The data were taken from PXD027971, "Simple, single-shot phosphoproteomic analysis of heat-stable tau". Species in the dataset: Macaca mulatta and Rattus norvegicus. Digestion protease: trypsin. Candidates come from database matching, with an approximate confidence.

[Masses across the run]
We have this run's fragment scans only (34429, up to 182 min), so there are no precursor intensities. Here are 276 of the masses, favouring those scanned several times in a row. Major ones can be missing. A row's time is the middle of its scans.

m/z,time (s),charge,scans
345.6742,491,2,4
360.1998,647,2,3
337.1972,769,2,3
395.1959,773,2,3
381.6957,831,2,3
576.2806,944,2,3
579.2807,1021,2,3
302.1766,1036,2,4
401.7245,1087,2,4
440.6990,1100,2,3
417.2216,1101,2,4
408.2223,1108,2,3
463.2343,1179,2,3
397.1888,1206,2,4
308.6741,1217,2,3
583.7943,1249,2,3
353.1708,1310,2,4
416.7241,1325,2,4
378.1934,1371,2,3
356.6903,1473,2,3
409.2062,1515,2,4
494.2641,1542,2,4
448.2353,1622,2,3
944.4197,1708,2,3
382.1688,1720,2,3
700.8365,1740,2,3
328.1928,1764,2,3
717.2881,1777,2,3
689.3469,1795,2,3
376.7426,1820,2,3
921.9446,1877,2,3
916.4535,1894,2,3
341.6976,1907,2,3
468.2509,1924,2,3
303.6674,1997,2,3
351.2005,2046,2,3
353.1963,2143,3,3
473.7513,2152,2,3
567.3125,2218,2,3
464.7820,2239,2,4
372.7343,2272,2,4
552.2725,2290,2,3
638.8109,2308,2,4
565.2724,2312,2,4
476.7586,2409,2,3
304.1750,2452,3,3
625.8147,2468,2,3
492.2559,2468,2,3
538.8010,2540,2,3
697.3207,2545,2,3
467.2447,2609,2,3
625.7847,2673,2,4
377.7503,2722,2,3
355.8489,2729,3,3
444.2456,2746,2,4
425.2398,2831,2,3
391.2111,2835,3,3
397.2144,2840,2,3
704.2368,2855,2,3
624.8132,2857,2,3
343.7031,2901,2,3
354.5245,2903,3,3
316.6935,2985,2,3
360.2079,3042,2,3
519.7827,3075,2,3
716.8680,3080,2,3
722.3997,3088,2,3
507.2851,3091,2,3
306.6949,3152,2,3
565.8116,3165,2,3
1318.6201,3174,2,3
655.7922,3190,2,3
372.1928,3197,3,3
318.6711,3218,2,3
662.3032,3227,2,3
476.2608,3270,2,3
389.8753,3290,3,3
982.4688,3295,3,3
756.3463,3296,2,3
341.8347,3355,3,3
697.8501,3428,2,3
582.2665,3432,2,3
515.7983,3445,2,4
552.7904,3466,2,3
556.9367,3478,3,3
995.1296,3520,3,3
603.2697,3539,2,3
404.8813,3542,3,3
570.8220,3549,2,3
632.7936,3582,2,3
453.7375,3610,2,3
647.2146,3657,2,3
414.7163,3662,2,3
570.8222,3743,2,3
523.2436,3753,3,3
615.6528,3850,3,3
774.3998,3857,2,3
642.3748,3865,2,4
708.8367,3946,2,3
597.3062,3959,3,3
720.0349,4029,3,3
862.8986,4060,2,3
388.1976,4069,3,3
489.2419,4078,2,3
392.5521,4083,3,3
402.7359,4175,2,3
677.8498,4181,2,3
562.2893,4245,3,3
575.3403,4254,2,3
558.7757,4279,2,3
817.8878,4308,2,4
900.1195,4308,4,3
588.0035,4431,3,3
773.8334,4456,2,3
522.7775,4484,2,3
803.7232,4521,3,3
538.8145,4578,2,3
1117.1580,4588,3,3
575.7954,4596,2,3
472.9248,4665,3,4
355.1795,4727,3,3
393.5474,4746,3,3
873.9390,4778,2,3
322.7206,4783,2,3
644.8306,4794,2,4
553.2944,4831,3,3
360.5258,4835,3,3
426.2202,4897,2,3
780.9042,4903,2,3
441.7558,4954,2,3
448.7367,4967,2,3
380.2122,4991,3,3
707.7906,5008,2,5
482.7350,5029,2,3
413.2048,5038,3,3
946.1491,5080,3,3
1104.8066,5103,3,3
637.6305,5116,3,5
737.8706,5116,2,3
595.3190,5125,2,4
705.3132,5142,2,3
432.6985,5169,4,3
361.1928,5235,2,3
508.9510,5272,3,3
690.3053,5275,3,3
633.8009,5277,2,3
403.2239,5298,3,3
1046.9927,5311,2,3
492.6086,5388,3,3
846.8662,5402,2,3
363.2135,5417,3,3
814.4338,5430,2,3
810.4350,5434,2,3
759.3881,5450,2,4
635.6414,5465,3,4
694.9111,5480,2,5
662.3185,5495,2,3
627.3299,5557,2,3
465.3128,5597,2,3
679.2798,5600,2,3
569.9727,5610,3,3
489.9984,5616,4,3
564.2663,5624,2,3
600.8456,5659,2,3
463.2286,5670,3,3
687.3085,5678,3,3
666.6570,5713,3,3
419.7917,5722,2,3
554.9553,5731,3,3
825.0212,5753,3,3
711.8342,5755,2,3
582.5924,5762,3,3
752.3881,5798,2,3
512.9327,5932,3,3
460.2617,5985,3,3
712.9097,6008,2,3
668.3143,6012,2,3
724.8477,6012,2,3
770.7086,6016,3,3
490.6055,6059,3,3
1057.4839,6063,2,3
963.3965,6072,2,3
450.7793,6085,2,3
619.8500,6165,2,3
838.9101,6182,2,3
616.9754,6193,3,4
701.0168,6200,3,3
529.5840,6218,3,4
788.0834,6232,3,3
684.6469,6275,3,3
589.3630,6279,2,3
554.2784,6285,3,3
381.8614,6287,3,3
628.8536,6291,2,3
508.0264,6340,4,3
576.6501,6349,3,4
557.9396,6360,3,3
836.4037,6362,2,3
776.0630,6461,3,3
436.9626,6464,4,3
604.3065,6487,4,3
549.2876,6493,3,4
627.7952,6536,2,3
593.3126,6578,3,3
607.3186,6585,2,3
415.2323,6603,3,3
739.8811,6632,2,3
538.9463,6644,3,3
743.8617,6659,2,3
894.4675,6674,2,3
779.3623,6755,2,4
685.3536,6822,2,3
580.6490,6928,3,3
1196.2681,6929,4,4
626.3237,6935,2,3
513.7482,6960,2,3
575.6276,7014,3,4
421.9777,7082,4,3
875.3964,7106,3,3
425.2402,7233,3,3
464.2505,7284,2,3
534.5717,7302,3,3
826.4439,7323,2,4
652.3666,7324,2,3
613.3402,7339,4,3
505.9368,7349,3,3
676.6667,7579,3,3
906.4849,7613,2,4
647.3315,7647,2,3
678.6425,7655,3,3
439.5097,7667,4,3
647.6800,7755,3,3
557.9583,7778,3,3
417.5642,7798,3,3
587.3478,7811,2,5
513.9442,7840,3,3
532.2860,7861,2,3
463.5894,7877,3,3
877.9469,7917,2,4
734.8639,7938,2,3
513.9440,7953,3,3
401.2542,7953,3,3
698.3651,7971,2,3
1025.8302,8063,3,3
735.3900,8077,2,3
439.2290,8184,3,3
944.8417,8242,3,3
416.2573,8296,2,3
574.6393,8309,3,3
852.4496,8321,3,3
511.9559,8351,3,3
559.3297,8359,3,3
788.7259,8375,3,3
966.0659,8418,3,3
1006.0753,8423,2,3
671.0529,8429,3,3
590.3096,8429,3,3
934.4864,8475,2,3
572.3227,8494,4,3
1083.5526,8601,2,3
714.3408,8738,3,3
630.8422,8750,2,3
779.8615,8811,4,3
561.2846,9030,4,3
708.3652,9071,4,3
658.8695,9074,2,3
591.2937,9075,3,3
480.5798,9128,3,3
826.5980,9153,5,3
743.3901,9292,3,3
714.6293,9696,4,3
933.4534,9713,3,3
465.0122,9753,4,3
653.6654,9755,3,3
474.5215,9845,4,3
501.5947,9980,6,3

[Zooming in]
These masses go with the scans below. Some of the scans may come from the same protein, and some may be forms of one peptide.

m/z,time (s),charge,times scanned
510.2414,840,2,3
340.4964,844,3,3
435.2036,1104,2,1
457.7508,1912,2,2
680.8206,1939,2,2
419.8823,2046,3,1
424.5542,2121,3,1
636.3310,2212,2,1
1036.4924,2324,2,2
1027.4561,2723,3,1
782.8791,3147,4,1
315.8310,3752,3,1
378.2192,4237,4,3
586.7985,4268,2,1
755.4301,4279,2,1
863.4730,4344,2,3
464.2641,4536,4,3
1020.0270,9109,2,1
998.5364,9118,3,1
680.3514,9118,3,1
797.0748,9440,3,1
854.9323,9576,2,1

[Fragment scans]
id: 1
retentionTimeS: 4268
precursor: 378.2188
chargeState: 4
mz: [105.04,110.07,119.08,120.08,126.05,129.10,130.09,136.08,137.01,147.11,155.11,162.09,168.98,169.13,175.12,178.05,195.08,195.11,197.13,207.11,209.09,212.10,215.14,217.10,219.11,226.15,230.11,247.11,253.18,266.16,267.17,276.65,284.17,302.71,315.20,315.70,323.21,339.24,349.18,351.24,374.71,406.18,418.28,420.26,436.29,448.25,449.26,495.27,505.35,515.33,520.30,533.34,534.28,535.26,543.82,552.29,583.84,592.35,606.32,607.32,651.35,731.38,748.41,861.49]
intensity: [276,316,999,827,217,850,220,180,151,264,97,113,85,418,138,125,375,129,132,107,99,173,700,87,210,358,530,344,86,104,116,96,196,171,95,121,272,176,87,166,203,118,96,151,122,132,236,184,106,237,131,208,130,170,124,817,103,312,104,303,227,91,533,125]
Interpreted peaks:
- 147.11: y1 +K
- 284.17: y2 +H
- 495.27: y4 +PN
- 552.29: y5 +G
- 276.65: y5++
- 651.35: y6 +V
- 748.41: y7 +P
- 374.71: y7++
- 861.49: y8 +L
- 543.82: y10++ +PK
- 592.35: y11++ +P
- 230.11: b2 +TQ
- 129.10: y1-H2O
- 130.09: y1-NH3
- 266.16: y2-H2O
- 535.26: y5-NH3
- 731.38: y7-NH3
- 583.84: y11-NH3++
- 212.10: b2-H2O
- 323.21: internal PPK
- 339.24: internal PKL
- 406.18: internal GPNH
- 420.26: internal PPPK
- 436.29: internal PPKL
- 533.34: internal PPPKL
- 110.07: imm. H
Potential peptides: {"TQPPPKLPVGPNHK": "99%"}

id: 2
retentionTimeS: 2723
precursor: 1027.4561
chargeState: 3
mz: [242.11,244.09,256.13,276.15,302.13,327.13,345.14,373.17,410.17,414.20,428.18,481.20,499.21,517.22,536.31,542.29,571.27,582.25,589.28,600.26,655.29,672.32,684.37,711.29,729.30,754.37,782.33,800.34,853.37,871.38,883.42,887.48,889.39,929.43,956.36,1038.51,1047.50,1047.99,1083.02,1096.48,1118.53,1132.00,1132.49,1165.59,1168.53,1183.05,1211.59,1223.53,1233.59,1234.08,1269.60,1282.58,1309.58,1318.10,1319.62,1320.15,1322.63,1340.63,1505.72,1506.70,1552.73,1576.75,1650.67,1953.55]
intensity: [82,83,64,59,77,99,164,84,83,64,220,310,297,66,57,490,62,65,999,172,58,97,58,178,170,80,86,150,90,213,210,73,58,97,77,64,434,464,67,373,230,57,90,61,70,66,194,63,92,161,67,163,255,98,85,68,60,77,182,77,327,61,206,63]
Interpreted peaks:
- 276.15: y2 +EK
- 589.28: y5 +PSE
- 956.36: y8 +GET[Phospho]
- 1309.58: y12
- 655.29: y12++
- 1650.67: y15 +PDE
- 1096.48: y21++
- 1132.00: y22++ +A
- 1282.58: y25++ +TEA
- 1318.10: y26++ +A
- 244.09: b3 +GEG
- 345.14: b4 +T
- 517.22: b6 +TA
- 889.39: b10
- 571.27: y5-H2O
- 672.32: y6-H3PO4
- 929.43: y9-H3PO4
- 1211.59: y12-H3PO4
- 1340.63: y13-H3PO4
- 711.29: y13-NH3++
- 1552.73: y15-H3PO4
- 1047.50: y21-H3PO4++
- 1118.53: y23-H3PO4++
- 1183.05: y24-H3PO4++
- 1223.53: y24-NH3++
- 1233.59: y25-H3PO4++
- 1319.62: y27-H3PO4++
- 327.13: b4-H2O
- 428.18: b5-H2O
- 499.21: b6-H2O
- 600.26: b7-H2O
- 729.30: b8-H2O
- 800.34: b9-H2O
- 871.38: b10-H2O
- 1083.02: b24-NH3++
- 302.13: internal ATE
- 373.17: internal ATEA
- 414.20: internal PATGS
- 542.29: internal PATGSK
- 1132.49: y22++ iso1
Potential peptides: {"GEGTTATEAAPATGSKPDEPGKAGET[Phospho]PSEEK": "98%"}

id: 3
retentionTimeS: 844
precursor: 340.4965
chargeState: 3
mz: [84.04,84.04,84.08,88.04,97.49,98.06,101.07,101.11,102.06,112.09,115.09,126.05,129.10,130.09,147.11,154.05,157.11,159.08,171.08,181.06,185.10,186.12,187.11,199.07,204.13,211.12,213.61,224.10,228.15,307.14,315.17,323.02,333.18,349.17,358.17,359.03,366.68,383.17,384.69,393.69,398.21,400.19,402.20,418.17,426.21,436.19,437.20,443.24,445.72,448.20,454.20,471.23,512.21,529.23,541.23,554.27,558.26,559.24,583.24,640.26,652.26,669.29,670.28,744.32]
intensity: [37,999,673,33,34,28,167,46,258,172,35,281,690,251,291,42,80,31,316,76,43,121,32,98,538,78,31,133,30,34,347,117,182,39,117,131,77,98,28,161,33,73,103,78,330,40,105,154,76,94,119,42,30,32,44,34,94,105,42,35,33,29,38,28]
Interpreted peaks:
- 147.11: y1 +K
- 204.13: y2 +G
- 333.18: y3 +E
- 448.20: y4 +D
- 366.68: y6++ +RQ
- 402.20: y7++ +A
- 445.72: y8++ +S
- 129.10: y1-H2O
- 130.09: y1-NH3
- 186.12: y2-H2O
- 187.11: y2-NH3
- 315.17: y3-H2O
- 559.24: y5-NH3
- 358.17: y6-NH3++
- 393.69: y7-NH3++
- 437.20: y8-NH3++
- 199.07: b2-H2O
- 426.21: b4-H2O
- 213.61: b4-H2O++
- 554.27: b5-H2O
- 669.29: b6-H2O
- 670.28: b6-NH3
- 102.06: a1
- 400.19: internal RQD
- 443.24: internal SARQ
- 471.23: internal ARQD
- 529.23: internal RQDE
- 84.04: imm. E-H2O
- 84.08: imm. K-NH3
- 88.04: imm. D
- 101.07: imm. Q
- 101.11: imm. K
- 112.09: imm. R-NH3
Potential peptides: {"ESARQDEGK": "99%"}

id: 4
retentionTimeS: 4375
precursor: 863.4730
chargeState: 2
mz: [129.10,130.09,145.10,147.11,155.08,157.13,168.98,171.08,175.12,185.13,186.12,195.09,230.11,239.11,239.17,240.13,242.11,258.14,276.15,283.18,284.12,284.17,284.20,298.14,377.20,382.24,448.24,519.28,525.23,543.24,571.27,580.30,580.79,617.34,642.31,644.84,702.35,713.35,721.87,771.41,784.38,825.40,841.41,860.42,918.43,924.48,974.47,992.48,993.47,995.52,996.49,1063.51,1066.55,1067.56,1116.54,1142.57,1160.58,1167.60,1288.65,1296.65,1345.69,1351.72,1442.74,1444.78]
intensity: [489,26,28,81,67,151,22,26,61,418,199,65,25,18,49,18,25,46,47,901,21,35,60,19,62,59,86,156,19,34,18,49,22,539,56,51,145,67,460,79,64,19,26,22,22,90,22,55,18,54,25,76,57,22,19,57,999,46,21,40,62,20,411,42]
Interpreted peaks:
- 147.11: y1 +K
- 276.15: y2 +E
- 377.20: y3 +T
- 448.24: y4 +A
- 519.28: y5 +A
- 992.48: y10
- 1063.51: y11 +A
- 1160.58: y12 +P
- 580.79: y12++
- 644.84: y13++ +K
- 1345.69: y14 +G
- 1442.74: y15 +P
- 721.87: y15++
- 771.41: y16++ +V
- 185.13: b2 +AL
- 284.20: b3 +V
- 129.10: y1-H2O
- 130.09: y1-NH3
- 258.14: y2-H2O
- 974.47: y10-H2O
- 1142.57: y12-H2O
- 713.35: y15-NH3++
- 157.13: a2
- 155.08: internal PG
- 186.12: internal GK
- 283.18: internal PGK
- 298.14: internal PAE
- 382.24: internal VPGK
- 543.24: internal PAESSA
- 580.30: internal PGKPAE
Potential peptides: {"ALVPGKPAESSAVAATEK": "99%"}

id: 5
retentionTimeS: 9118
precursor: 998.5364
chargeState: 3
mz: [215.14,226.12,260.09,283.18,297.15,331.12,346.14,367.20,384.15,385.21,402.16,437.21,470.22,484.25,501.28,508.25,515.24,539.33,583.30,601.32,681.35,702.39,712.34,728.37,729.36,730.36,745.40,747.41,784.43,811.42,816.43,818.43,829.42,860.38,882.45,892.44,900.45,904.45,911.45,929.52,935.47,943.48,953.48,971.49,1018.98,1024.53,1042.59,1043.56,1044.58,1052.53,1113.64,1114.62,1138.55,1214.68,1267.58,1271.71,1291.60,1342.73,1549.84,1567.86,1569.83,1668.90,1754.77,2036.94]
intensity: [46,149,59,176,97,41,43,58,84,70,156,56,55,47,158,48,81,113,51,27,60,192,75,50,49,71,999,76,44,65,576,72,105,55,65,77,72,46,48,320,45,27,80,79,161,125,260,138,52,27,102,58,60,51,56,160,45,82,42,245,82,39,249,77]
Interpreted peaks:
- 501.28: y4
- 745.40: y6 +PF
- 816.43: y7 +A
- 929.52: y8 +L
- 1113.64: y10 +AL
- 1214.68: y11 +T
- 1271.71: y12 +G
- 1342.73: y13 +A
- 1567.86: y15 +PQ
- 784.43: y15++
- 1668.90: y16 +T
- 215.14: b2 +TL
- 601.32: b6
- 730.36: b7 +E
- 829.42: b8 +V
- 900.45: b9 +A
- 971.49: b10 +A
- 484.25: y4-NH3
- 728.37: y6-NH3
- 1549.84: y15-H2O
- 470.22: b5-H2O
- 583.30: b6-H2O
- 811.42: b8-H2O
- 882.45: b9-H2O
- 953.48: b10-H2O
- 1024.53: b11-H2O
- 226.12: internal PQ
- 297.15: internal PQA
- 385.21: internal PSVT
Potential peptides: {"TLESGLEVAAAPSVTPQAGTALLAPFPTQR": "99%"}
Likely interfering peptide: SGDAAIVDMVPGKPMC[Carbamidomethyl]VESFSDYPPLGR [z=3] - b3 260.09, b4 331.12, b5 402.16, b6 515.24, y5 539.33, y6 702.39, b9 860.38, y8 904.45, y10 1138.55, y15 1754.77, y18 2036.94

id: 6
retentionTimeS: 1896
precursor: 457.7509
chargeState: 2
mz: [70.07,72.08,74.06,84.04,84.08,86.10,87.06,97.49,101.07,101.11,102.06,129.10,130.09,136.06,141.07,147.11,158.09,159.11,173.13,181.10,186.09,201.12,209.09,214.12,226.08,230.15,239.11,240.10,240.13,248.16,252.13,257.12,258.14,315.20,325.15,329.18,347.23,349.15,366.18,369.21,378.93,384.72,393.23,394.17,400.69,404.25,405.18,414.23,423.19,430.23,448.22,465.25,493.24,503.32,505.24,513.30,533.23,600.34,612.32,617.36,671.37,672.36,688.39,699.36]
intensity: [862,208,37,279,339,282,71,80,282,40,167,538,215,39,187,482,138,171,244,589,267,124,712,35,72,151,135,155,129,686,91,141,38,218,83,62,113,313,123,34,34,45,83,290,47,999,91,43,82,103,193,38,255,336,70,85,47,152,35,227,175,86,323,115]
Interpreted peaks:
- 147.11: y1 +K
- 248.16: y2 +T
- 347.23: y3 +V
- 404.25: y4 +G
- 503.32: y5 +V
- 617.36: y6 +N
- 688.39: y7 +A
- 393.23: y8++ +P
- 129.10: y1-H2O
- 130.09: y1-NH3
- 230.15: y2-H2O
- 600.34: y6-NH3
- 671.37: y7-NH3
- 384.72: y8-NH3++
- 209.09: b2-H2O
- 394.17: b4-H2O
- 493.24: b5-H2O
- 102.06: a1
- 158.09: internal AN-CO
- 173.13: internal VT-CO
- 186.09: internal AN
- 201.12: internal VT
- 214.12: internal NV
- 240.13: internal GVT-H2O
- 258.14: internal GVT
- 70.07: imm. P
- 72.08: imm. V
- 74.06: imm. T
- 84.04: imm. E-H2O
- 84.08: imm. K-NH3
- 87.06: imm. N
- 101.11: imm. K
Potential peptides: {"EPANVGVTK": "99%"}

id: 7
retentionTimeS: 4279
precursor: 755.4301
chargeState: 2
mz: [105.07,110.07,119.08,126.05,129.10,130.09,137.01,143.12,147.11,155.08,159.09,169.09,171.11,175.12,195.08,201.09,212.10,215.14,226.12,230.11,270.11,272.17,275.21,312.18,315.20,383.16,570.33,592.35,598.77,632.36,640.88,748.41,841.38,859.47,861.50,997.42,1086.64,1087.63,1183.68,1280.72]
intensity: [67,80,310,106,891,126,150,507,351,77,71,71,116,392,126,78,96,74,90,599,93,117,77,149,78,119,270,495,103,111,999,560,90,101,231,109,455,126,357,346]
The same neutral mass as scan 1, at another charge and at about the same time. Shared peaks include scan 1's b2, y1, y7, y8 and y11++.
Interpreted peaks:
- 147.11: y1 +K
- 748.41: y7
- 861.50: y8 +L
- 1086.64: y10 +PK
- 592.35: y11++ +P
- 640.88: y12++ +P
- 230.11: b2 +TQ
- 129.10: y1-H2O
- 130.09: y1-NH3
- 632.36: y12-NH3++
- 212.10: b2-H2O
- 155.08: internal GP
- 226.12: internal QP
- 110.07: imm. H
Potential peptides: {"TQPPPKLPVGPNHK": "90%"}

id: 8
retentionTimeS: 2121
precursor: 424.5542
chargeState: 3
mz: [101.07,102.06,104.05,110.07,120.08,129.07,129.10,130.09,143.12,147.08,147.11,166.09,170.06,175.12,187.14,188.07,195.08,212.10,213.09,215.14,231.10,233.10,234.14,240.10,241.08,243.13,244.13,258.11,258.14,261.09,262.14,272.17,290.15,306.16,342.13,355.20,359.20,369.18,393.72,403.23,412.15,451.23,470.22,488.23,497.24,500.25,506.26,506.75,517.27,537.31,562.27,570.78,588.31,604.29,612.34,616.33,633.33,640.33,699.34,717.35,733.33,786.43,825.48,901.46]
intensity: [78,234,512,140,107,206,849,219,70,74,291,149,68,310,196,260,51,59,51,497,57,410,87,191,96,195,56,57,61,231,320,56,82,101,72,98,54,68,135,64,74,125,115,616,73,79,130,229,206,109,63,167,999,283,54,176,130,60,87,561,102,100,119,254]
Interpreted peaks:
- 147.11: y1 +K
- 262.14: y2 +D
- 488.23: y4 +PE
- 616.33: y5 +K
- 786.43: y7 +GI
- 393.72: y7++
- 901.46: y8 +D
- 451.23: y8++
- 243.13: b2 +IE
- 129.10: y1-H2O
- 130.09: y1-NH3
- 244.13: y2-H2O
- 470.22: y4-H2O
- 506.26: y9-H2O++
- 506.75: y9-NH3++
- 570.78: y10-H2O++
- 215.14: a2
- 342.13: internal PED
- 101.07: imm. Q
- 102.06: imm. E
Potential peptides: {"IEQDGIKPEDK": "99%"}

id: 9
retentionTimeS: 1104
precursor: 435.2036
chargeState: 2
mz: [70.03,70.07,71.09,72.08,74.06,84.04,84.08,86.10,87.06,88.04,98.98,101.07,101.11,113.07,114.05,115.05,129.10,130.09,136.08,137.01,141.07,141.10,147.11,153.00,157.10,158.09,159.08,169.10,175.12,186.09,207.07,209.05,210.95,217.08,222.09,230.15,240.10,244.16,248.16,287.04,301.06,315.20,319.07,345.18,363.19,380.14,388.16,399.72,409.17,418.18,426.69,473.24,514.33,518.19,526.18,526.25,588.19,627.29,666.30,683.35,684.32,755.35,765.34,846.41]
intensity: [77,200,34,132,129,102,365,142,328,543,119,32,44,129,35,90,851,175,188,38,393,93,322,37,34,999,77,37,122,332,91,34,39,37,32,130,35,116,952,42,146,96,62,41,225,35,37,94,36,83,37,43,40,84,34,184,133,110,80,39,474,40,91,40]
Interpreted peaks:
- 147.11: y1 +K
- 248.16: y2 +T
- 363.19: y3 +D
- 526.25: y4 +Y
- 627.29: y5 +T
- 684.32: y6 +G
- 755.35: y7 +A
- 186.09: b2 +NA
- 129.10: y1-H2O
- 130.09: y1-NH3
- 230.15: y2-H2O
- 345.18: y3-H2O
- 666.30: y6-H2O
- 87.06: a1
- 158.09: a2
- 426.69: parent-NH3++
- 141.07: internal GT-H2O
- 159.08: internal GT
- 217.08: internal DT
- 380.14: internal TYD
- 74.06: imm. T
- 84.08: imm. K-NH3
- 88.04: imm. D
- 101.11: imm. K
- 136.08: imm. Y
Potential peptides: {"NAGTYDTK": "99%"}

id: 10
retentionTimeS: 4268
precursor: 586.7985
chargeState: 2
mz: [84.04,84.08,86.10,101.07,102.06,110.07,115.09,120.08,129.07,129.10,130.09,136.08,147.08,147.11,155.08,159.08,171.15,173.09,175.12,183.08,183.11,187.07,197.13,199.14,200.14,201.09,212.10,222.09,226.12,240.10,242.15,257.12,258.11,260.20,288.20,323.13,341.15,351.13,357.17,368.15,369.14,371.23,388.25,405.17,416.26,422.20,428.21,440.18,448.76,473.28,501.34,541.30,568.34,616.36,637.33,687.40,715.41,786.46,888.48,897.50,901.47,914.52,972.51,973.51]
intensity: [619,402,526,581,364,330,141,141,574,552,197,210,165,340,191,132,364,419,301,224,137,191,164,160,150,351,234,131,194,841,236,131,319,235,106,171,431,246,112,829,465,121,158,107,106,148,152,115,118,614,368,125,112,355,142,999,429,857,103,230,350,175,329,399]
Interpreted peaks:
- 175.12: y1 +R
- 288.20: y2 +L
- 416.26: y3 +Q
- 473.28: y4 +G
- 715.41: y6 +EL
- 901.47: y8 +DA
- 972.51: y9 +A
- 201.09: b2 +EA
- 183.08: b2-H2O
- 369.14: b4-H2O
- 440.18: b5-H2O
- 102.06: a1
- 173.09: a2
- 428.21: internal ELGQ
- 84.04: imm. E-H2O
- 86.10: imm. L/I
- 101.07: imm. Q
- 973.51: y9 iso1
Potential peptides: {"EAADAELGQLR": "99%"}
Likely interfering peptide: EQQVADLQLK [z=2] - y1 147.11, b2 258.11, y2 260.20, y3 388.25, y4 501.34, y5 616.36, y6 687.40, y8 914.52

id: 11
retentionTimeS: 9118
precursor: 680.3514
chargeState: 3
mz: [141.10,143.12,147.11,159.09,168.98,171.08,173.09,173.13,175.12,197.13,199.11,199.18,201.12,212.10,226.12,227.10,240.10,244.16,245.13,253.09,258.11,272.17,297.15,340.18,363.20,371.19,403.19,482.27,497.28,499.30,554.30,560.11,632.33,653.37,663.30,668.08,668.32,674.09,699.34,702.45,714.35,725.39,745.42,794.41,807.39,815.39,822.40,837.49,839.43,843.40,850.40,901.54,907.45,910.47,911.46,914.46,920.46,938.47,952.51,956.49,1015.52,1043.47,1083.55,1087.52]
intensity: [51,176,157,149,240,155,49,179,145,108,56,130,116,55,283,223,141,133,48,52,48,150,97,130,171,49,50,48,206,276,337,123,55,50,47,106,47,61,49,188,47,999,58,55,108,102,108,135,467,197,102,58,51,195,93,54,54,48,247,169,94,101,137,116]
Interpreted peaks:
- 175.12: y1 +R
- 272.17: y2 +P
- 499.30: y4 +NL
- 725.39: y6 +PE
- 363.20: y6++
- 839.43: y7 +N
- 952.51: y8 +L
- 1083.55: y9 +M
- 201.12: b2 +LS
- 714.35: b7
- 843.40: b8 +E
- 956.49: b9 +L
- 1087.52: b10 +M
- 482.27: y4-NH3
- 822.40: y7-NH3
- 911.46: y16-NH3++
- 371.19: b4-H2O
- 938.47: b9-H2O
- 173.13: a2
- 199.11: internal PE-CO
- 212.10: internal NP
- 227.10: internal PE
- 245.13: internal LM
- 340.18: internal PEL
Potential peptides: {"LSSTLDPELMLNPENLPR": "99%"}

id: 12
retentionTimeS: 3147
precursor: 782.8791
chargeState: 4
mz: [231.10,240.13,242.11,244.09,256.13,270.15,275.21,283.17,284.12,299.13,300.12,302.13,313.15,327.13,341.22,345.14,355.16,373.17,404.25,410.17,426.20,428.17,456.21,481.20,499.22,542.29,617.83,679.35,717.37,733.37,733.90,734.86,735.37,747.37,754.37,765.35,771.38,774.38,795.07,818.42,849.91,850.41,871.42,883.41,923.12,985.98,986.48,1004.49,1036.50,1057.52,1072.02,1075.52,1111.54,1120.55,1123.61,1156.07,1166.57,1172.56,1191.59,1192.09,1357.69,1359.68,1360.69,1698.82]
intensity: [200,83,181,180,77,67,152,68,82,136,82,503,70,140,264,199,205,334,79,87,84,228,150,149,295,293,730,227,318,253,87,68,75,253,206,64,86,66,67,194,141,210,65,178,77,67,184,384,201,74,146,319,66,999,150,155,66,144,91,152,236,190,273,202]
Compared with scan 2, this peptide measures about 48.14 Da heavier. Recurring here: scan 2's b3 and b4. Shifted by that mass, divided by the ion's charge: scan 2's y8 to 1004.49 (y9 here), y12 to 1357.69 (y13 here), y12++ to 679.35 (y13++ here), y15 to 1698.82 (y16 here), y21++ to 1120.55 (y22++ here).
Interpreted peaks:
- 275.21: y2 +KK
- 404.25: y3 +E
- 717.37: y6 +PSE
- 818.42: y7 +T
- 1004.49: y9 +GE
- 1075.52: y10 +A
- 1357.69: y13 +PGK
- 679.35: y13++
- 1698.82: y16 +PDE
- 849.91: y16++
- 985.98: y19++ +GSK
- 1036.50: y20++ +T
- 1072.02: y21++ +A
- 1120.55: y22++ +P
- 747.37: y22+++
- 1156.07: y23++ +A
- 1191.59: y24++ +A
- 871.42: y26+++ +TE
- 244.09: b3 +GEG
- 345.14: b4 +T
- 986.48: y9-H2O
- 734.86: y14-H2O++
- 1111.54: y22-H2O++
- 327.13: b4-H2O
- 428.17: b5-H2O
- 499.22: b6-H2O
- 231.10: internal TE
- 240.13: internal AAP
- 270.15: internal PAT
- 283.17: internal PGK
- 284.12: internal EPG
- 302.13: internal ATE
- 373.17: internal ATEA
- 542.29: internal PATGSK
- 735.37: y14-H2O++ iso1
- 850.41: y16++ iso1
- 1192.09: y24++ iso1
Potential peptides: {"GEGTTATEAAPATGSKPDEPGKAGETPSEEKK": "99%"}

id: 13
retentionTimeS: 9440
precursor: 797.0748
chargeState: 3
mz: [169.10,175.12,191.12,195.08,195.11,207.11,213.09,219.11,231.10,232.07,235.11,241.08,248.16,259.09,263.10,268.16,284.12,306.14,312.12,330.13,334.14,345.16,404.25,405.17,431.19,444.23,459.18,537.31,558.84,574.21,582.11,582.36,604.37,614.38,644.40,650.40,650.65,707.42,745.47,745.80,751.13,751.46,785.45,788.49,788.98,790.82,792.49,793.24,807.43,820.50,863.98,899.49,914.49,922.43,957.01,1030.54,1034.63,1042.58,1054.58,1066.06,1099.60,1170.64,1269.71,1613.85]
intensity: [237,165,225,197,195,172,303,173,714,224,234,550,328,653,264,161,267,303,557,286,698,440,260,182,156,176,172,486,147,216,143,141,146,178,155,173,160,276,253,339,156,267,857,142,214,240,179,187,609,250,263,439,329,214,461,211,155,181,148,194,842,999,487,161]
Interpreted peaks:
- 248.16: y2 +TK
- 404.25: y4 +GV
- 785.45: y8
- 914.49: y9 +E
- 1042.58: y10 +K
- 1099.60: y11 +G
- 1170.64: y12 +A
- 1269.71: y13 +V
- 1613.85: y16 +CQL
- 807.43: y16++
- 863.98: y17++ +I
- 899.49: y18++ +A
- 957.01: y19++ +D
- 1030.54: y20++ +F
- 1066.06: y21++ +A
- 259.09: b2 +EE
- 330.13: b3 +A
- 241.08: b2-H2O
- 312.12: b3-H2O
- 459.18: b4-H2O
- 574.21: b5-H2O
- 231.10: a2
- 169.10: internal PA
- 191.12: internal AF-CO
- 219.11: internal AF
- 232.07: internal CQ
- 235.11: internal FD-CO
- 263.10: internal FD
- 334.14: internal AFD
- 345.16: internal ICQ
- 405.17: internal AFDA
- 444.23: internal CQLV
Potential peptides: {"EEAFDAICQLVAGKEPANVGVTK": "99%"}

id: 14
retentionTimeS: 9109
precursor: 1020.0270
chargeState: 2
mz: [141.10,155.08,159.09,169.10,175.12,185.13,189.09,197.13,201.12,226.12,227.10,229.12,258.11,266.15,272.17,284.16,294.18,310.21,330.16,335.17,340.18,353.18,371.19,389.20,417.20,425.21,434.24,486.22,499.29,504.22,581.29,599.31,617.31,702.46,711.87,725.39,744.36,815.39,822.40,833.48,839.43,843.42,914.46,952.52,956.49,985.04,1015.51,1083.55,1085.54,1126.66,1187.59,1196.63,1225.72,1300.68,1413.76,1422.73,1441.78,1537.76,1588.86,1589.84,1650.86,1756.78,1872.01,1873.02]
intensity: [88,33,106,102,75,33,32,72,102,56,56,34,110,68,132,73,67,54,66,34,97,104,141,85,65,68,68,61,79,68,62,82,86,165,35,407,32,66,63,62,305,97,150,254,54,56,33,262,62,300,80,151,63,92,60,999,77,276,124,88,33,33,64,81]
The same neutral mass as scan 11, in a different charge state and at about the same time. Recurring here: scan 11's b9, y1, y2, y4, y6, y7, y8 and y9.
Interpreted peaks:
- 175.12: y1 +R
- 272.17: y2 +P
- 499.29: y4 +NL
- 725.39: y6 +PE
- 839.43: y7 +N
- 952.52: y8 +L
- 1083.55: y9 +M
- 1196.63: y10 +L
- 1422.73: y12 +PE
- 711.87: y12++
- 1537.76: y13 +D
- 1650.86: y14 +L
- 201.12: b2 +LS
- 389.20: b4 +ST
- 617.31: b6 +LD
- 956.49: b9 +PEL
- 822.40: y7-NH3
- 371.19: b4-H2O
- 189.09: internal ST
- 227.10: internal PE
- 229.12: internal LD
- 330.16: internal TLD
- 340.18: internal PEL
- 417.20: internal STLD
Potential peptides: {"LSSTLDPELMLNPENLPR": "99%"}
Likely interfering peptide: APPSVFSEVPQAQPVLVFK [z=2] - b2 169.10, b3 266.15, y2 294.18, b4 353.18, b8 815.39, b9 914.46, y10 1126.66, y11 1225.72, y14 1588.86, y17 1872.01

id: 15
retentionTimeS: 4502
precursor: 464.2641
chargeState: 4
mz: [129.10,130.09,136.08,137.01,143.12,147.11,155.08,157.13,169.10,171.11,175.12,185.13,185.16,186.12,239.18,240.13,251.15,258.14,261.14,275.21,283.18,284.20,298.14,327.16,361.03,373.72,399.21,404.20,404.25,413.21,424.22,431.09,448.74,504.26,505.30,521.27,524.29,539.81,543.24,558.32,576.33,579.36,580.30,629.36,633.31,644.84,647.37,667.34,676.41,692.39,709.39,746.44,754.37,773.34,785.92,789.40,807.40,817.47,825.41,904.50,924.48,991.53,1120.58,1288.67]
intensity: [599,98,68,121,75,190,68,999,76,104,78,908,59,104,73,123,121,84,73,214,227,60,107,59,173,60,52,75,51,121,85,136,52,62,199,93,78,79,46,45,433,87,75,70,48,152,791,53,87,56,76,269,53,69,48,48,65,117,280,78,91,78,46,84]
Against scan 4, the neutral mass is about 128.10 Da heavier. Recurring here: that scan's b2, b3 and y1. Moved by the same mass: that scan's y2 to 404.25 (y3 here), y3 to 505.30 (y4 here), y4 to 576.33 (y5 here), y5 to 647.37 (y6 here), y10 to 1120.58 (y11 here).
Interpreted peaks:
- 147.11: y1 +K
- 275.21: y2 +K
- 404.25: y3 +E
- 505.30: y4 +T
- 576.33: y5 +A
- 647.37: y6 +A
- 746.44: y7 +V
- 373.72: y7++
- 817.47: y8 +A
- 904.50: y9 +S
- 991.53: y10 +S
- 1120.58: y11 +E
- 1288.67: y13 +PA
- 644.84: y13++
- 785.92: y16++ +PGK
- 524.29: y16+++
- 185.13: b2 +AL
- 284.20: b3 +V
- 129.10: y1-H2O
- 130.09: y1-NH3
- 558.32: y5-H2O
- 629.36: y6-H2O
- 157.13: a2
- 143.12: internal AV-CO
- 155.08: internal PG
- 169.10: internal PA
- 171.11: internal AV
- 186.12: internal GK
- 240.13: internal EK-H2O
- 258.14: internal EK
- 283.18: internal PGK
- 298.14: internal PAE
- 543.24: internal PAESSA
Potential peptides: {"ALVPGKPAESSAVAATEKK": "99%"}

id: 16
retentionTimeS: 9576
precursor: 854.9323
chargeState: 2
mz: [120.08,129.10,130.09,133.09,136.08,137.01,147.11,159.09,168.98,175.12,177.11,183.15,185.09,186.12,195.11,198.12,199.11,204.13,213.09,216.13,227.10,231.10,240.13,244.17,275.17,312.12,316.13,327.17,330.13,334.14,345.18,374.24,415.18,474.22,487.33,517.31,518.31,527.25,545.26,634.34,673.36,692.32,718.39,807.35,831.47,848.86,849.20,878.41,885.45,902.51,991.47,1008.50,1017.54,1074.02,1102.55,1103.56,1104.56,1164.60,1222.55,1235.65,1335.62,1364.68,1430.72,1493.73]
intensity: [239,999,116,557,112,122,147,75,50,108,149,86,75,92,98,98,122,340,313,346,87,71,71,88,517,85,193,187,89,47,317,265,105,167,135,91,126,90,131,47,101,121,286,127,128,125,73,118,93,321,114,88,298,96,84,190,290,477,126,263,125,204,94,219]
Interpreted peaks:
- 147.11: y1 +K
- 204.13: y2 +G
- 275.17: y3 +A
- 374.24: y4 +V
- 487.33: y5 +L
- 718.39: y7 +CQ
- 831.47: y8 +I
- 902.51: y9 +A
- 1017.54: y10 +D
- 1164.60: y11 +F
- 1235.65: y12 +A
- 1364.68: y13 +E
- 1493.73: y14 +E
- 216.13: b2 +SK
- 345.18: b3 +E
- 474.22: b4 +E
- 545.26: b5 +A
- 692.32: b6 +F
- 807.35: b7 +D
- 991.47: b9 +AI
- 1222.55: b11 +CQ
- 1335.62: b12 +L
- 129.10: y1-H2O
- 130.09: y1-NH3
- 186.12: y2-H2O
- 198.12: b2-H2O
- 199.11: b2-NH3
- 327.17: b3-H2O
- 527.25: b5-H2O
- 312.12: internal EEA-H2O
- 330.13: internal EEA
- 334.14: internal AFD
- 120.08: imm. F
Potential peptides: {"SKEEAFDAICQLVAGK": "99%"}

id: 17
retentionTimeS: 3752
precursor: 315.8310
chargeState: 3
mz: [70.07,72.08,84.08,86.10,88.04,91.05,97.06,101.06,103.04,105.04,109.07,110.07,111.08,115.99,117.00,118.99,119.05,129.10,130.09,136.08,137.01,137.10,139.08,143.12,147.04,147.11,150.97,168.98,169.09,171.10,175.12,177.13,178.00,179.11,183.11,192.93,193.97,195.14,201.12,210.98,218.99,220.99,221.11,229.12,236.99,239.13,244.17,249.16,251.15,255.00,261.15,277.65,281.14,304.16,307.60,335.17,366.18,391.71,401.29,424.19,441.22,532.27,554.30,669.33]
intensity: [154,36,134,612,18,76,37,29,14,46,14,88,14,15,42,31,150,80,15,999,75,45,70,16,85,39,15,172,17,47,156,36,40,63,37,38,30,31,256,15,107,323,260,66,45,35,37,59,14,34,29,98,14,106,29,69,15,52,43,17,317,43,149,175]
Interpreted peaks:
- 175.12: y1 +R
- 304.16: y2 +E
- 441.22: y3 +H
- 221.11: y3++
- 554.30: y4 +I
- 277.65: y4++
- 669.33: y5 +D
- 335.17: y5++
- 391.71: y6++ +L
- 424.19: y3-NH3
- 249.16: a2
- 201.12: internal LD-CO
- 229.12: internal LD
- 251.15: internal IH
- 366.18: internal DIH
- 86.10: imm. L/I
- 88.04: imm. D
- 110.07: imm. H
- 136.08: imm. Y
Potential peptides: {"YLDIHER": "99%"}

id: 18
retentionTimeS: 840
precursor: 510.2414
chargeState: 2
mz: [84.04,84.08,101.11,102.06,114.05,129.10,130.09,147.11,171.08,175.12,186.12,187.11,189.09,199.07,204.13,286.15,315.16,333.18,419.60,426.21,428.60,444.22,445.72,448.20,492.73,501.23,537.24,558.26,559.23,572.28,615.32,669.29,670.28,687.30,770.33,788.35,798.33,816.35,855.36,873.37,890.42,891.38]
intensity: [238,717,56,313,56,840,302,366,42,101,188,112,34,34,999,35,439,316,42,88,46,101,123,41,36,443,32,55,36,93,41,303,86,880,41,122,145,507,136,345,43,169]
Same neutral mass as scan 3, at another charge and at about the same time. The peaks in common include scan 3's y1, y2, y3, y4 and y8++.
Interpreted peaks:
- 147.11: y1 +K
- 204.13: y2 +G
- 333.18: y3 +E
- 448.20: y4 +D
- 445.72: y8++
- 444.22: b4
- 572.28: b5 +Q
- 687.30: b6 +D
- 816.35: b7 +E
- 873.37: b8 +G
- 129.10: y1-H2O
- 130.09: y1-NH3
- 186.12: y2-H2O
- 187.11: y2-NH3
- 315.16: y3-H2O
- 559.23: y5-NH3
- 199.07: b2-H2O
- 426.21: b4-H2O
- 669.29: b6-H2O
- 670.28: b6-NH3
- 798.33: b7-H2O
- 855.36: b8-H2O
- 102.06: a1
- 189.09: a2
- 788.35: a7
- 501.23: parent-H2O++
- 84.04: imm. E-H2O
- 84.08: imm. K-NH3
- 101.11: imm. K
Potential peptides: {"ESARQDEGK": "99%"}

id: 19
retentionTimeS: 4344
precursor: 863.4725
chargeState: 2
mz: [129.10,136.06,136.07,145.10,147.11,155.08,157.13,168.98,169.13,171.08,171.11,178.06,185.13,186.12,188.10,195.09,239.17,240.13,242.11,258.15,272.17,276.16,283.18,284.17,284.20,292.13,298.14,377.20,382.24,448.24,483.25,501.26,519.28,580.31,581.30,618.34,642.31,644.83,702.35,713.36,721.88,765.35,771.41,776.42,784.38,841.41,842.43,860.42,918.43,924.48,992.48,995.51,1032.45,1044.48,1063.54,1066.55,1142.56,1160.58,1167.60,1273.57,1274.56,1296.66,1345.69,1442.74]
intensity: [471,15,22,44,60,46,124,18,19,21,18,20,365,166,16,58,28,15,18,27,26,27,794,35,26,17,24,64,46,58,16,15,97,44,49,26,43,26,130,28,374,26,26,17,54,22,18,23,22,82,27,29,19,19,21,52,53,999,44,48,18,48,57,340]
Same precursor as scan 4. The peaks in common include scan 4's y5, y10, y12, y13++, y14, y15, y15++ and y16++.
Interpreted peaks:
- 147.11: y1 +K
- 276.16: y2 +E
- 377.20: y3 +T
- 448.24: y4 +A
- 519.28: y5 +A
- 618.34: y6 +V
- 776.42: y8 +SA
- 992.48: y10 +ES
- 1160.58: y12 +PA
- 644.83: y13++ +K
- 1345.69: y14 +G
- 1442.74: y15 +P
- 721.88: y15++
- 771.41: y16++ +V
- 185.13: b2 +AL
- 284.20: b3 +V
- 129.10: y1-H2O
- 258.15: y2-H2O
- 501.26: y5-H2O
- 1142.56: y12-H2O
- 713.36: y15-NH3++
- 157.13: a2
- 155.08: internal PG
- 171.11: internal AV
- 186.12: internal GK
- 283.18: internal PGK
- 298.14: internal PAE
- 382.24: internal VPGK
- 580.31: internal PGKPAE
Potential peptides: {"ALVPGKPAESSAVAATEK": "99%"}

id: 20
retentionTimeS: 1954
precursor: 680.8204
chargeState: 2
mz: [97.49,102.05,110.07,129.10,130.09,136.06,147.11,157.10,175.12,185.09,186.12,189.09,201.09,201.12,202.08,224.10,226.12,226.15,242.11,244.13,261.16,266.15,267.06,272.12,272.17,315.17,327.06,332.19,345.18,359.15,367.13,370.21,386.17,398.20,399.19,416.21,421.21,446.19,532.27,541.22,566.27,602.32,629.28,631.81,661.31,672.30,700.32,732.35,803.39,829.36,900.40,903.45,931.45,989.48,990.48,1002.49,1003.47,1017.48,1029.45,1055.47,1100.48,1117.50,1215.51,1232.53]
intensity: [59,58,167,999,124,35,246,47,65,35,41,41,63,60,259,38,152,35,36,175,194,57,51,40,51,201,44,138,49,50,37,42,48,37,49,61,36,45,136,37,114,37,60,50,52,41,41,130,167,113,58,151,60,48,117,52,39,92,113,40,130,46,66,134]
Interpreted peaks:
- 147.11: y1 +K
- 261.16: y2 +N
- 332.19: y3 +A
- 532.27: y5 +AE
- 661.31: y6 +E
- 732.35: y7 +A
- 803.39: y8 +A
- 931.45: y9 +Q
- 1002.49: y10 +A
- 1117.50: y11 +D
- 1232.53: y12 +D
- 244.13: b2 +KD
- 359.15: b3 +D
- 629.28: b6 +AQA
- 700.32: b7 +A
- 829.36: b8 +E
- 900.40: b9 +A
- 1029.45: b10 +E
- 1100.48: b11 +A
- 129.10: y1-H2O
- 130.09: y1-NH3
- 315.17: y3-NH3
- 1215.51: y12-NH3
- 226.12: b2-H2O
- 541.22: b5-NH3
- 672.30: parent-NH3++
- 201.09: internal AE
- 272.12: internal AAE
- 386.17: internal DAQA
- 102.05: imm. E
Potential peptides: {"KDDAQAAEAEANK": "99%"}

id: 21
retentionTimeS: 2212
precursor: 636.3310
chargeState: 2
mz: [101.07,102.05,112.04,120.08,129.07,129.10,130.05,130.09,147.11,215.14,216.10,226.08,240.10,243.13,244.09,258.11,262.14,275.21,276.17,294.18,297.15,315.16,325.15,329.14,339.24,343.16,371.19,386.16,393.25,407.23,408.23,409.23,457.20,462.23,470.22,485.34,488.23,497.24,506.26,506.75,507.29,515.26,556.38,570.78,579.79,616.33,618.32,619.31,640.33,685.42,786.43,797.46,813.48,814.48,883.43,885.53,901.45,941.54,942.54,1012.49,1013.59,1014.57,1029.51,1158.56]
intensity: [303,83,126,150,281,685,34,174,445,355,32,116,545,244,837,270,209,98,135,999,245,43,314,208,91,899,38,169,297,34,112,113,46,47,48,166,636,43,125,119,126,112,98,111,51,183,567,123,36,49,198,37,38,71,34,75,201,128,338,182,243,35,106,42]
The same neutral mass as scan 8, at another charge, but 2 min later. Recurring here: that scan's b2, y1, y2, y4, y5, y7 and y8.
Interpreted peaks:
- 147.11: y1 +K
- 262.14: y2 +D
- 488.23: y4 +PE
- 616.33: y5 +K
- 786.43: y7 +GI
- 901.45: y8 +D
- 1029.51: y9 +Q
- 515.26: y9++
- 1158.56: y10 +E
- 579.79: y10++
- 243.13: b2 +IE
- 371.19: b3 +Q
- 129.10: y1-H2O
- 130.09: y1-NH3
- 470.22: y4-H2O
- 1012.49: y9-NH3
- 506.26: y9-H2O++
- 506.75: y9-NH3++
- 570.78: y10-H2O++
- 497.24: b9-NH3++
- 215.14: a2
- 339.24: internal IKP
- 101.07: imm. Q
- 102.05: imm. E
Potential peptides: {"IEQDGIKPEDK": "90%"}

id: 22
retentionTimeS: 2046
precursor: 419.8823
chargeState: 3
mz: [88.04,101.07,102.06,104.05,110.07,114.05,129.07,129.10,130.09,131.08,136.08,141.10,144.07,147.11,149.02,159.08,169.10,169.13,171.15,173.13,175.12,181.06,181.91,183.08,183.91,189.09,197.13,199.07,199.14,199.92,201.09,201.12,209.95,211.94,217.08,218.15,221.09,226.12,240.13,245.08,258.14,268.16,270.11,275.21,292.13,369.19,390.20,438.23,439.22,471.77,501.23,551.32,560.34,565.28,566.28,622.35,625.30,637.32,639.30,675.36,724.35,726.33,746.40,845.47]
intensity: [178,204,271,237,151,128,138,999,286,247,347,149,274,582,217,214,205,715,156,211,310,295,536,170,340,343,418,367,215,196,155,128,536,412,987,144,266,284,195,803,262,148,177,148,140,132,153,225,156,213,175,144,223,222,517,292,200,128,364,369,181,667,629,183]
Interpreted peaks:
- 147.11: y1 +K
- 275.21: y2 +K
- 560.34: y5 +GVE
- 675.36: y6 +D
- 746.40: y7 +A
- 845.47: y8 +V
- 471.77: y9++ +P
- 245.08: b2 +DE
- 129.10: y1-H2O
- 130.09: y1-NH3
- 88.04: a1
- 217.08: a2
- 268.16: internal APV
- 102.06: imm. E
Potential peptides: {"DEAPVADGVEKK": "99%"}

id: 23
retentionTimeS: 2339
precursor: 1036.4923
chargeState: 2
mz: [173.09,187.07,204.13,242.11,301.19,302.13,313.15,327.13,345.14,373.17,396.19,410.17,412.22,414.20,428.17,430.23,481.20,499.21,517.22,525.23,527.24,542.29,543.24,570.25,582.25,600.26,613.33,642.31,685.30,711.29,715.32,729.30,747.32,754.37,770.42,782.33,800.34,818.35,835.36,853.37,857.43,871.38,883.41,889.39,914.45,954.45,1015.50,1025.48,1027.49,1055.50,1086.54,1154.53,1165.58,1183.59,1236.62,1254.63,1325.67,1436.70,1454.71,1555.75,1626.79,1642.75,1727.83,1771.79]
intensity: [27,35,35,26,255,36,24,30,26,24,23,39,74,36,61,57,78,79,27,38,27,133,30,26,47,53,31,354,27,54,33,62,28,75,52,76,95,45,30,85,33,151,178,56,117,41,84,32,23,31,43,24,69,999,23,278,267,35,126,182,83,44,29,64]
Relative to scan 2, the neutral mass is about 1008.38 Da lighter. Recurring here: that scan's b4, b6 and b10. Shifted by that mass: scan 2's y15 to 642.31 (y6 here).
Interpreted peaks:
- 204.13: y2 +GK
- 301.19: y3 +P
- 430.23: y4 +E
- 642.31: y6 +PD
- 857.43: y8 +SK
- 914.45: y9 +G
- 1015.50: y10 +T
- 1086.54: y11 +A
- 1183.59: y12 +P
- 1254.63: y13 +A
- 1325.67: y14 +A
- 1454.71: y15 +E
- 1555.75: y16 +T
- 1626.79: y17 +A
- 1727.83: y18 +T
- 187.07: b2 +GE
- 345.14: b4 +GT
- 517.22: b6 +TA
- 747.32: b8 +TE
- 818.35: b9 +A
- 889.39: b10 +A
- 1642.75: b18
- 1771.79: b19 +E
- 412.22: y4-H2O
- 527.24: y5-H2O
- 1165.58: y12-H2O
- 1236.62: y13-H2O
- 1436.70: y15-H2O
- 327.13: b4-H2O
- 428.17: b5-H2O
- 499.21: b6-H2O
- 600.26: b7-H2O
- 729.30: b8-H2O
- 800.34: b9-H2O
- 871.38: b10-H2O
- 1027.49: parent-H2O++
- 173.09: internal TA
- 302.13: internal ATE
- 373.17: internal ATEA
- 414.20: internal PATGS
- 542.29: internal PATGSK
Potential peptides: {"GEGTTATEAAPATGSKPDEPGK": "99%"}

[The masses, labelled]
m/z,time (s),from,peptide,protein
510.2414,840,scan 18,ESARQDEGK,Neuromodulin (G7MKD0)
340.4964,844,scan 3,ESARQDEGK,Neuromodulin (G7MKD0)
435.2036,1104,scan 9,NAGTYDTK,TPPP3
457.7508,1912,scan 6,EPANVGVTK,TPPP3
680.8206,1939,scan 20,KDDAQAAEAEANK,Neuromodulin (G7MKD0)
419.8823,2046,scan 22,DEAPVADGVEKK,Neuromodulin (G7MKD0)
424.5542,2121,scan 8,IEQDGIKPEDK,Neuromodulin (G7MKD0)
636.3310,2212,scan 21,IEQDGIKPEDK,Neuromodulin (G7MKD0)
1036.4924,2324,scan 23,GEGTTATEAAPATGSKPDEPGK,Neuromodulin (G7MKD0)
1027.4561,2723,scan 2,GEGTTATEAAPATGSKPDEPGKAGET[Phospho]PSEEK,Neuromodulin (G7MKD0)
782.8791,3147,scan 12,GEGTTATEAAPATGSKPDEPGKAGETPSEEKK,Neuromodulin (G7MKD0)
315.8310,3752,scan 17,YLDIHER,Timm10
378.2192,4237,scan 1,TQPPPKLPVGPNHK,NADH dehydrogenase [ubiquinone] 1 alpha subcomplex subunit 7 (A0A8J8XV89)
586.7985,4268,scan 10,EAADAELGQLR,Golgin A3 (G7N6J1)
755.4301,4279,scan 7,TQPPPKLPVGPNHK,NADH dehydrogenase [ubiquinone] 1 alpha subcomplex subunit 7 (A0A8J8XV89)
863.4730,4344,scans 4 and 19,ALVPGKPAESSAVAATEK,NADH dehydrogenase [ubiquinone] 1 alpha subcomplex subunit 7 (A0A8J8XV89)
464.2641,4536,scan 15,ALVPGKPAESSAVAATEKK,NADH dehydrogenase [ubiquinone] 1 alpha subcomplex subunit 7 (A0A8J8XV89)
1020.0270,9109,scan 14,LSSTLDPELMLNPENLPR,Golgin A3 (G7N6J1)
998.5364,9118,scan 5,TLESGLEVAAAPSVTPQAGTALLAPFPTQR,Host cell factor 1 (G7NSK6)
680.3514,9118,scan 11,LSSTLDPELMLNPENLPR,Golgin A3 (G7N6J1)
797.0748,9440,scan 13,EEAFDAICQLVAGKEPANVGVTK,TPPP3
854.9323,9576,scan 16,SKEEAFDAICQLVAGK,TPPP3

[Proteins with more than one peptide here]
- Scans 1, 4, 7, 15 and 19: 3 peptides of NADH dehydrogenase [ubiquinone] 1 alpha subcomplex subunit 7 (EGK_10039, A0A8J8XV89). These scans cover residues 35-48 and 75-93 of its 113 residues.
- Scans 2, 3, 8, 12, 18, 20, 21, 22 and 23: 7 peptides of Neuromodulin (EGK_11312, G7MKD0). These scans cover residues 57-67, 93-105, 107-150 and 256-264 of its 275 residues.
- Scans 6, 9, 13 and 16: 4 peptides of Tubulin polymerization-promoting protein family member 3 (TPPP3, A0A5F8APG9). These scans cover residues 91-115 and 166-173 of its 176 residues.
- Scans 10, 11 and 14: 2 peptides of Golgin A3 (EGK_04383, G7N6J1). These scans cover residues 183-200 and 1018-1028 of its 1498 residues.